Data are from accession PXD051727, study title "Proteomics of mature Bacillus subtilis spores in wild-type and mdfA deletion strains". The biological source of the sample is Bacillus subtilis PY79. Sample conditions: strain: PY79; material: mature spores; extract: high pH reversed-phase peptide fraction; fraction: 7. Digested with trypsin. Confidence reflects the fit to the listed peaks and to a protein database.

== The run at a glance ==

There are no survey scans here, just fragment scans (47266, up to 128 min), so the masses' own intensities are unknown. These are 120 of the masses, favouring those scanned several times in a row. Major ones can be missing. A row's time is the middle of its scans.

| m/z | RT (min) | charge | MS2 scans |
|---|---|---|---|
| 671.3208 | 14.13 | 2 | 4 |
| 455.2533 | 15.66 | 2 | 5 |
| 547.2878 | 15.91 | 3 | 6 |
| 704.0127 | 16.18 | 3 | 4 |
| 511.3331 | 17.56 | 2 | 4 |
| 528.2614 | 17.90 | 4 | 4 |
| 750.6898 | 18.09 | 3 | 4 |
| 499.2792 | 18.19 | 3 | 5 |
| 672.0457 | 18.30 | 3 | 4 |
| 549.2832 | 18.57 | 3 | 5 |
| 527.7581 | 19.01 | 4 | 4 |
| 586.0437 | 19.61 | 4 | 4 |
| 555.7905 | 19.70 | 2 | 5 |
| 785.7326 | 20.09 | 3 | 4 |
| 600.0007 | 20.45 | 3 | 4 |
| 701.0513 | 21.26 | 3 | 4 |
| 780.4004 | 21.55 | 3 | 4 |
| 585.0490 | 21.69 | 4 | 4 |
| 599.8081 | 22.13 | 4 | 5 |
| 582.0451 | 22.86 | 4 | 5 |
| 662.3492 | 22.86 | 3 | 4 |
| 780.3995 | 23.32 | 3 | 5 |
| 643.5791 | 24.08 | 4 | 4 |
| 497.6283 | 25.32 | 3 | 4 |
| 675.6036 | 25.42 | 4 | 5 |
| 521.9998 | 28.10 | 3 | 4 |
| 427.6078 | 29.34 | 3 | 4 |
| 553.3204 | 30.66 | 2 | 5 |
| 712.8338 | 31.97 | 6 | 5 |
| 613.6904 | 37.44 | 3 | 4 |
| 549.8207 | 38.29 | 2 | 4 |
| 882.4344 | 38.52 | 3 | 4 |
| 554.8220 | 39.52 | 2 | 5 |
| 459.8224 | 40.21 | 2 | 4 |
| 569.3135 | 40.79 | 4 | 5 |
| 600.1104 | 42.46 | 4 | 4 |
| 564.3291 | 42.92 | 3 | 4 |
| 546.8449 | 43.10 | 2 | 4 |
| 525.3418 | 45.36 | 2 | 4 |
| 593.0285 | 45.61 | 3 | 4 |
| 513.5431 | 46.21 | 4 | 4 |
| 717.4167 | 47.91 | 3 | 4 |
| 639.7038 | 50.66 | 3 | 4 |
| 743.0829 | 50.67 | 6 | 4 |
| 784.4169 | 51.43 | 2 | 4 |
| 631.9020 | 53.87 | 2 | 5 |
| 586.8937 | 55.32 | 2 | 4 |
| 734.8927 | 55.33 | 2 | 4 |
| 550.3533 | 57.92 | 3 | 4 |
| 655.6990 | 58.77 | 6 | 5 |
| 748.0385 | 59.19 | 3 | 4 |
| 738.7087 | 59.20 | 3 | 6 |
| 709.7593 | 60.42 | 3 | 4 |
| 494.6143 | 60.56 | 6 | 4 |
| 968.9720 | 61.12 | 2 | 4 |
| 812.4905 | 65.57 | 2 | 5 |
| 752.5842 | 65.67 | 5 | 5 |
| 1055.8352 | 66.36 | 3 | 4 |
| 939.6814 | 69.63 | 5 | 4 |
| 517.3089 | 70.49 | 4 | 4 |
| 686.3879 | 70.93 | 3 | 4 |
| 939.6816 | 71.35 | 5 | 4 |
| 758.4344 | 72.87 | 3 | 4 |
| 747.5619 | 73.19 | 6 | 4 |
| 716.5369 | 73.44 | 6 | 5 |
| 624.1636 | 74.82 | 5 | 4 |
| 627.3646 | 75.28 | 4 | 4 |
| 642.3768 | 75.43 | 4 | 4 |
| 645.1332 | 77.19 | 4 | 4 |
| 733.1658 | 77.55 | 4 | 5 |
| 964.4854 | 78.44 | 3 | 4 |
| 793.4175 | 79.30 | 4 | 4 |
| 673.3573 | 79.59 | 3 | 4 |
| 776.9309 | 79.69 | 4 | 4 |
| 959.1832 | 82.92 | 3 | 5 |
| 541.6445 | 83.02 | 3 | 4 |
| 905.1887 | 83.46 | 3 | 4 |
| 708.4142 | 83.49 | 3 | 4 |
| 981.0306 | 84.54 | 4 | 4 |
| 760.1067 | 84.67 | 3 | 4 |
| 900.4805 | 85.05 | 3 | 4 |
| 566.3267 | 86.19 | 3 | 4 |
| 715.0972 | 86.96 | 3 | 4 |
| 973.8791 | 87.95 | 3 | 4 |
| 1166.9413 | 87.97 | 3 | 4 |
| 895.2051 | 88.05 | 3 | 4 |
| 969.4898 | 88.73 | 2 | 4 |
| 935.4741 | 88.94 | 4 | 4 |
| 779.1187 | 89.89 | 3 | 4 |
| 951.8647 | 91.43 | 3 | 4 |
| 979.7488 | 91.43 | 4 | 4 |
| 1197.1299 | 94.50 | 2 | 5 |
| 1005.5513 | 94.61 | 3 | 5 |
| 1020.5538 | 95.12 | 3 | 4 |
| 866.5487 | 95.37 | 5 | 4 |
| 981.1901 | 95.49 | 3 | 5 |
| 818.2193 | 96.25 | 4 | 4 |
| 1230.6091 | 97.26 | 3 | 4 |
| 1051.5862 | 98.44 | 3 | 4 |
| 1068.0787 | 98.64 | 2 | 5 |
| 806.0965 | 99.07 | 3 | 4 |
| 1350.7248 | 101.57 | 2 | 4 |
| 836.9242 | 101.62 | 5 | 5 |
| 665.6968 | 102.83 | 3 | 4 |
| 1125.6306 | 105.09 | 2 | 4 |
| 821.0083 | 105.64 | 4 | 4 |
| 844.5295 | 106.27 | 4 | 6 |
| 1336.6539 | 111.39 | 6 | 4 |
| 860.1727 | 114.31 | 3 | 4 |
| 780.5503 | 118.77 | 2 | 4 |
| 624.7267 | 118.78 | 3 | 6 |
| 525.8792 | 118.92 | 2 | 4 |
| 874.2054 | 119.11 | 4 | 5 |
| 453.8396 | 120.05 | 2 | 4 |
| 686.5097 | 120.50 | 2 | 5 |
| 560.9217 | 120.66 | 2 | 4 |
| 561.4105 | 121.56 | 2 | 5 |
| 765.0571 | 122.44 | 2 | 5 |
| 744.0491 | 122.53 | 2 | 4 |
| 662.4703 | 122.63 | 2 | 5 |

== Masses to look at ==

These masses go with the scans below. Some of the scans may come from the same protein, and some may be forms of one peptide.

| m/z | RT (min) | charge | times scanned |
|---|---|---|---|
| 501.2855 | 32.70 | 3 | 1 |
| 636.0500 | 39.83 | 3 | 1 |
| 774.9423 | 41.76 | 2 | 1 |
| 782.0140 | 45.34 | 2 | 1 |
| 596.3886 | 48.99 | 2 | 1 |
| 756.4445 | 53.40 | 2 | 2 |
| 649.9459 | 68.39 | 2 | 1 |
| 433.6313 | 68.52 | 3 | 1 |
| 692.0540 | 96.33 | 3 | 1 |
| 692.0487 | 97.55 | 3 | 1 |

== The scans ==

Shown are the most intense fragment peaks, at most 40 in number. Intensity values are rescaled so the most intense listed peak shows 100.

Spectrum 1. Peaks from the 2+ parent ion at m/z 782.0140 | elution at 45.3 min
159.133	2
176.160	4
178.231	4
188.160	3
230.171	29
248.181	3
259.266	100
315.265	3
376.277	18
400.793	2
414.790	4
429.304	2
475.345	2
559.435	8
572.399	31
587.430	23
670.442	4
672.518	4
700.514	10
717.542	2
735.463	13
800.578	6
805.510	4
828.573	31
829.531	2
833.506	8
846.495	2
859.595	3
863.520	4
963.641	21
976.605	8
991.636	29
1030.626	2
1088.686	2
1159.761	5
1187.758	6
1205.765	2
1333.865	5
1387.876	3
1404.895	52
What each peak is: {"376.277": "y1 +K[TMT6plex]", "475.345": "y2 +V", "572.399": "y3 +P", "735.463": "y4 +Y", "863.520": "y5 +Q", "976.605": "y6 +L", "587.430": "b1 +[TMT6plex]-K[TMT6plex]", "700.514": "b2 +L", "828.573": "b3 +Q", "991.636": "b4 +Y", "1088.686": "b5 +P", "1187.758": "b6 +V", "846.495": "y5-NH3", "559.435": "a1", "672.518": "a2", "800.578": "a3", "963.641": "a4", "1159.761": "a6", "230.171": "whole tag"}
Likeliest peptide: [TMT6plex]-K[TMT6plex]LQYPVK[TMT6plex]
Estimated confidence: 99%
Protein: Protein CotJC (cotJC, Q45538)

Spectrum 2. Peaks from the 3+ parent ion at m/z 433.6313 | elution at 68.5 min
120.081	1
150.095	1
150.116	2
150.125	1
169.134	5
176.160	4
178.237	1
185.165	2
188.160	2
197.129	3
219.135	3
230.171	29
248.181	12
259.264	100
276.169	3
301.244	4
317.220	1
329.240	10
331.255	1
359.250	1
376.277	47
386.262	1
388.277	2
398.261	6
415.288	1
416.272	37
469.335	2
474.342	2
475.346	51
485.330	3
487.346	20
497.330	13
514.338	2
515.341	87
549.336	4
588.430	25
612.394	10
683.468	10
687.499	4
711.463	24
What each peak is: {"376.277": "y1 +K[TMT6plex]", "475.346": "y2 +V", "588.430": "y3 +I", "687.499": "y4 +V", "329.240": "b1 +[TMT6plex]-V", "416.272": "b2 +S", "515.341": "b3 +V", "612.394": "b4 +P", "711.463": "b5 +V", "359.250": "y1-NH3", "398.261": "b2-H2O", "497.330": "b3-H2O", "301.244": "a1", "388.277": "a2", "487.346": "a3", "683.468": "a5", "169.134": "internal VP-CO", "197.129": "internal VP", "230.171": "whole tag"}
Likeliest peptide: [TMT6plex]-VSVPVIVK[TMT6plex]
Estimated confidence: 99%
Protein: Isopentenyl-diphosphate delta-isomerase (fni, P50740)

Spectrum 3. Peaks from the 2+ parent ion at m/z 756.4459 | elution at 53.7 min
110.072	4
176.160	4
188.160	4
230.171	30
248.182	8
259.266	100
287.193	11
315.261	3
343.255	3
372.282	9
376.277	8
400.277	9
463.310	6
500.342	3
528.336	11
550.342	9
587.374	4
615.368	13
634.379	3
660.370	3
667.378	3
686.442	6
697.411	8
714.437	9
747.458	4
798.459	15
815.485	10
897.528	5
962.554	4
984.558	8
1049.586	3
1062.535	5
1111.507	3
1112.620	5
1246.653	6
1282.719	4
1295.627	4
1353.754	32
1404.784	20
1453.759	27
What each peak is: {"376.277": "y1 +K[TMT6plex]", "463.310": "y2 +S", "550.342": "y3 +S", "697.411": "y4 +F", "798.459": "y5 +T", "897.528": "y6 +V", "984.558": "y7 +S", "1112.620": "y8 +Q", "287.193": "b1 +[TMT6plex]-G", "400.277": "b2 +I", "528.336": "b3 +Q", "615.368": "b4 +S", "714.437": "b5 +V", "815.485": "b6 +T", "962.554": "b7 +F", "1049.586": "b8 +S", "372.282": "a2", "500.342": "a3", "587.374": "a4", "686.442": "a5", "230.171": "whole tag"}
Likeliest peptide: [TMT6plex]-GIQSVTFSSK[TMT6plex]
Estimated confidence: 99%
Protein: Cell division protein FtsX (ftsX, O34876)

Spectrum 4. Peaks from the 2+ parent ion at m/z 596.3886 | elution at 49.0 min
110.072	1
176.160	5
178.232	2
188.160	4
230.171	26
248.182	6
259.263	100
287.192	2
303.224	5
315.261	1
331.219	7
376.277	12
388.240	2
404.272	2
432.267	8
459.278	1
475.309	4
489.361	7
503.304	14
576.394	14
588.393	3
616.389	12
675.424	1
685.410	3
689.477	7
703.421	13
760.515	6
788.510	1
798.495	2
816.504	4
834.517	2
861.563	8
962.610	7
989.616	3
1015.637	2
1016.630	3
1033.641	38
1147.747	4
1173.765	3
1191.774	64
What each peak is: {"376.277": "y1 +K[TMT6plex]", "489.361": "y2 +L", "576.394": "y3 +S", "689.477": "y4 +L", "760.515": "y5 +A", "861.563": "y6 +T", "331.219": "b1 +[TMT6plex]-T", "432.267": "b2 +T", "503.304": "b3 +A", "616.389": "b4 +L", "703.421": "b5 +S", "816.504": "b6 +L", "685.410": "b5-H2O", "798.495": "b6-H2O", "303.224": "a1", "404.272": "a2", "475.309": "a3", "588.393": "a4", "675.424": "a5", "788.510": "a6", "1191.774": "precursor", "230.171": "whole tag"}
Likeliest peptide: [TMT6plex]-TTALSLK[TMT6plex]
Estimated confidence: 99%
Protein: DNA replication and repair protein RecF (recF, P05651)

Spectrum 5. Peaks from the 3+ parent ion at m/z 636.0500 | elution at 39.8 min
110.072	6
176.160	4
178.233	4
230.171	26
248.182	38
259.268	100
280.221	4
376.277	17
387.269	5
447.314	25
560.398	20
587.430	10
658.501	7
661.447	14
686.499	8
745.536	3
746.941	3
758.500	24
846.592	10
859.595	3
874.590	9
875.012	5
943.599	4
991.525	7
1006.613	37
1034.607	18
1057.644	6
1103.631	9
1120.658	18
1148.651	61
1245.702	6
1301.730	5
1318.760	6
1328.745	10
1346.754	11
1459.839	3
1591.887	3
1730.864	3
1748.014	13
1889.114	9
What each peak is: {"376.277": "y1 +K[TMT6plex]", "447.314": "y2 +A", "560.398": "y3 +L", "661.447": "y4 +T", "758.500": "y5 +P", "587.430": "b1 +[TMT6plex]-K[TMT6plex]", "686.499": "b2 +V", "387.269": "b3++ +S", "1034.607": "b5 +TC[Carbamidomethyl]", "1148.651": "b6 +N", "1245.702": "b7 +P", "1346.754": "b8 +T", "1459.839": "b9 +L", "1328.745": "b8-H2O", "658.501": "a2", "745.536": "a3", "1006.613": "a5", "1120.658": "a6", "1318.760": "a8", "230.171": "whole tag"}
Likeliest peptide: [TMT6plex]-K[TMT6plex]VSTC[Carbamidomethyl]NPTLAK[TMT6plex]
Estimated confidence: 99%
Protein: Protein CotJC (cotJC, Q45538)

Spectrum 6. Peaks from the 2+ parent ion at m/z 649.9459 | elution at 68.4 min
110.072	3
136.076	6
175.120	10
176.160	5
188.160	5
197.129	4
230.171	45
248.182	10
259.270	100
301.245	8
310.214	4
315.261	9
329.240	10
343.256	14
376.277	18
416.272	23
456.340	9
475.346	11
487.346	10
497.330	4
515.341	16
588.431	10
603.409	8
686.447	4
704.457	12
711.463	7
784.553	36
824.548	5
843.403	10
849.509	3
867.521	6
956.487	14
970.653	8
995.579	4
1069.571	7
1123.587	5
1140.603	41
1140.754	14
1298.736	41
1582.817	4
The same neutral mass as scan 2, at another charge and at about the same time. The peaks in common include scan 2's b1, b2, b3, b5, y1, y2 and y3.
What each peak is: {"376.277": "y1 +K[TMT6plex]", "475.346": "y2 +V", "588.431": "y3 +I", "784.553": "y5 +PV", "970.653": "y7 +SV", "329.240": "b1 +[TMT6plex]-V", "416.272": "b2 +S", "515.341": "b3 +V", "711.463": "b5 +PV", "824.548": "b6 +I", "497.330": "b3-H2O", "301.245": "a1", "487.346": "a3", "310.214": "internal PVI", "230.171": "whole tag"}
Likeliest peptide: [TMT6plex]-VSVPVIVK[TMT6plex]
Estimated confidence: 99%
Protein: Isopentenyl-diphosphate delta-isomerase (fni, P50740)

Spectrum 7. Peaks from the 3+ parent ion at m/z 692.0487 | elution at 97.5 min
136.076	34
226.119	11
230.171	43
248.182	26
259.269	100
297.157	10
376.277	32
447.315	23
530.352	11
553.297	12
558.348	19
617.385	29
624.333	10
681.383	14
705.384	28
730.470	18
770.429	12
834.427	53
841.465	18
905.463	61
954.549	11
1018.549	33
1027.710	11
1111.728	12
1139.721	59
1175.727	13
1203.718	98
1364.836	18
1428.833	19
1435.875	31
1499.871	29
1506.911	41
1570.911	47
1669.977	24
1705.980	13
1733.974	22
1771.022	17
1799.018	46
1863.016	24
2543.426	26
What each peak is: {"376.277": "y1 +K[TMT6plex]", "447.315": "y2 +A", "681.383": "y4 +SM[Oxidation]", "558.348": "b3 +[TMT6plex]-TNL", "705.384": "b4 +M[Oxidation]", "834.427": "b5 +E", "905.463": "b6 +A", "1018.549": "b7 +I", "617.385": "y4-CH4SO", "730.470": "y5-CH4SO", "770.429": "b5-CH4SO", "841.465": "b6-CH4SO", "954.549": "b7-CH4SO", "530.352": "a3", "136.076": "Imm-Y", "230.171": "whole tag"}
Likeliest peptide: [TMT6plex]-TNLM[Oxidation]EAIYVLSM[Oxidation]AK[TMT6plex]
Estimated confidence: 99%
Protein: DNA replication and repair protein RecF (recF, P05651)

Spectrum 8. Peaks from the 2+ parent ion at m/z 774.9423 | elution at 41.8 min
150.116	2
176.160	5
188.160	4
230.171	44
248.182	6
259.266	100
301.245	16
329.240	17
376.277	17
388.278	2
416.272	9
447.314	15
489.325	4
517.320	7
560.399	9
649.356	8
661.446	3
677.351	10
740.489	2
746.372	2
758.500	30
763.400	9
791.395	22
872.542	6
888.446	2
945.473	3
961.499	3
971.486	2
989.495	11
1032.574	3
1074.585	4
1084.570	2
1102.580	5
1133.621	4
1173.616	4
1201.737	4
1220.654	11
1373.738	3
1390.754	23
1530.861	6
Against scan 5, this peptide measures about 357.26 Da lighter. The peaks in common include that scan's y1, y2, y3, y4 and y5. Shifted by that mass: scan 5's b2 to 329.240 (b1 here), b5 to 677.351 (b4 here), b6 to 791.395 (b5 here), b7 to 888.446 (b6 here), b8 to 989.495 (b7 here).
What each peak is: {"376.277": "y1 +K[TMT6plex]", "447.314": "y2 +A", "560.399": "y3 +L", "661.446": "y4 +T", "758.500": "y5 +P", "872.542": "y6 +N", "1032.574": "y7 +C[Carbamidomethyl]", "1133.621": "y8 +T", "1220.654": "y9 +S", "329.240": "b1 +[TMT6plex]-V", "416.272": "b2 +S", "517.320": "b3 +T", "677.351": "b4 +C[Carbamidomethyl]", "791.395": "b5 +N", "888.446": "b6 +P", "989.495": "b7 +T", "1102.580": "b8 +L", "1173.616": "b9 +A", "740.489": "y5-H2O", "971.486": "b7-H2O", "1084.570": "b8-H2O", "301.245": "a1", "388.278": "a2", "489.325": "a3", "649.356": "a4", "763.400": "a5", "961.499": "a7", "1074.585": "a8", "230.171": "whole tag"}
Likeliest peptide: [TMT6plex]-VSTC[Carbamidomethyl]NPTLAK[TMT6plex]
Estimated confidence: 99%
Protein: Protein CotJC (cotJC, Q45538)

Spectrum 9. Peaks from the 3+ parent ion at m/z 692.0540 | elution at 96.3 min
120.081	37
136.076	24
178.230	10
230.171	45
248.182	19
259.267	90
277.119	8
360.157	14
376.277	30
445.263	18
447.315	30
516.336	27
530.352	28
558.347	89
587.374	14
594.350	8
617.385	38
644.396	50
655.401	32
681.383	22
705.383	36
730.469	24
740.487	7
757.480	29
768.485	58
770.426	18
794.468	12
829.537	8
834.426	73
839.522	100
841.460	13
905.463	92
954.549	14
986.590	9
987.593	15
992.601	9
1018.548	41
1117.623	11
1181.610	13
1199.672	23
Same precursor as scan 7. The peaks in common include scan 7's b3, b4, b5, b6, b7, y1, y2 and y4.
What each peak is: {"376.277": "y1 +K[TMT6plex]", "447.315": "y2 +A", "594.350": "y3 +M[Oxidation]", "681.383": "y4 +S", "794.468": "y5 +L", "445.263": "b2 +[TMT6plex]-TN", "558.347": "b3 +L", "705.383": "b4 +M[Oxidation]", "834.426": "b5 +E", "905.463": "b6 +A", "1018.548": "b7 +I", "1181.610": "b8 +Y", "617.385": "y4-CH4SO", "730.469": "y5-CH4SO", "829.537": "y6-CH4SO", "992.601": "y7-CH4SO", "770.426": "b5-CH4SO", "841.460": "b6-CH4SO", "954.549": "b7-CH4SO", "530.352": "a3", "136.076": "Imm-Y", "230.171": "whole tag"}
Likeliest peptide: [TMT6plex]-TNLM[Oxidation]EAIYVLSM[Oxidation]AK[TMT6plex]
Estimated confidence: 90%
Protein: DNA replication and repair protein RecF (recF, P05651)

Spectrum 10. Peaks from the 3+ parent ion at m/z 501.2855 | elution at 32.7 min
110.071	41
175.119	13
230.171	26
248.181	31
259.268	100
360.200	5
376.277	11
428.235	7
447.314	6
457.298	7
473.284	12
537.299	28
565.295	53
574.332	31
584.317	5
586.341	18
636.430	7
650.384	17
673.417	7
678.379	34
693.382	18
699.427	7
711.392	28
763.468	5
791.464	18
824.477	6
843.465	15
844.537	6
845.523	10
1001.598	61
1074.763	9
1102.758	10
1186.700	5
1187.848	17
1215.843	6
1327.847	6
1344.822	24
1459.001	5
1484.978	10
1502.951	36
What each peak is: {"175.119": "y1 +R", "360.200": "y3 +QG", "473.284": "y4 +I", "574.332": "y5 +T", "711.392": "y6 +H", "824.477": "y7 +L", "428.235": "b2 +[TMT6plex]-Q[Ammonia-loss]S", "565.295": "b3 +H", "678.379": "b4 +L", "791.464": "b5 +L", "693.382": "y6-H2O", "537.299": "a3", "650.384": "a4", "763.468": "a5", "110.071": "Imm-H", "230.171": "whole tag"}
Likeliest peptide: [TMT6plex]-Q[Ammonia-loss]SHLLHTIQGR
Estimated confidence: 75%
Protein: DNA replication and repair protein RecF (recF, P05651), if the peptide is right

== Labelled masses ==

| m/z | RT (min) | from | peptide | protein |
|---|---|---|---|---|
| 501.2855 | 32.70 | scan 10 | [TMT6plex]-Q[Ammonia-loss]SHLLHTIQGR (uncertain) | recF, if the peptide is right |
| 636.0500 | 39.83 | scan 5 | [TMT6plex]-K[TMT6plex]VSTC[Carbamidomethyl]NPTLAK[TMT6plex] | cotJC |
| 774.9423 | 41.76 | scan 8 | [TMT6plex]-VSTC[Carbamidomethyl]NPTLAK[TMT6plex] | cotJC |
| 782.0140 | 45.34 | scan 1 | [TMT6plex]-K[TMT6plex]LQYPVK[TMT6plex] | cotJC |
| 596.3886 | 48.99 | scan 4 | [TMT6plex]-TTALSLK[TMT6plex] | recF |
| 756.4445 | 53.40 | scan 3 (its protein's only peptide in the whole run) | [TMT6plex]-GIQSVTFSSK[TMT6plex] | ftsX (rests on one peptide) |
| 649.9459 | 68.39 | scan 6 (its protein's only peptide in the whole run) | [TMT6plex]-VSVPVIVK[TMT6plex] | fni (rests on one peptide) |
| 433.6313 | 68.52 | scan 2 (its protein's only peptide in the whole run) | [TMT6plex]-VSVPVIVK[TMT6plex] | fni (rests on one peptide) |
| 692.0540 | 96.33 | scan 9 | [TMT6plex]-TNLM[Oxidation]EAIYVLSM[Oxidation]AK[TMT6plex] | recF |
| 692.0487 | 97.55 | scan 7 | [TMT6plex]-TNLM[Oxidation]EAIYVLSM[Oxidation]AK[TMT6plex] | recF |

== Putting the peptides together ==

- Scans 1, 5 and 8: 3 peptides of Protein CotJC (cotJC, Q45538). These scans cover residues 7-23 of its 189 residues.
- Scans 4, 7 and 9: 2 peptides of DNA replication and repair protein RecF (recF, P05651). These scans cover residues 37-50 and 290-296 of its 370 residues. Scan 10 may belong here too.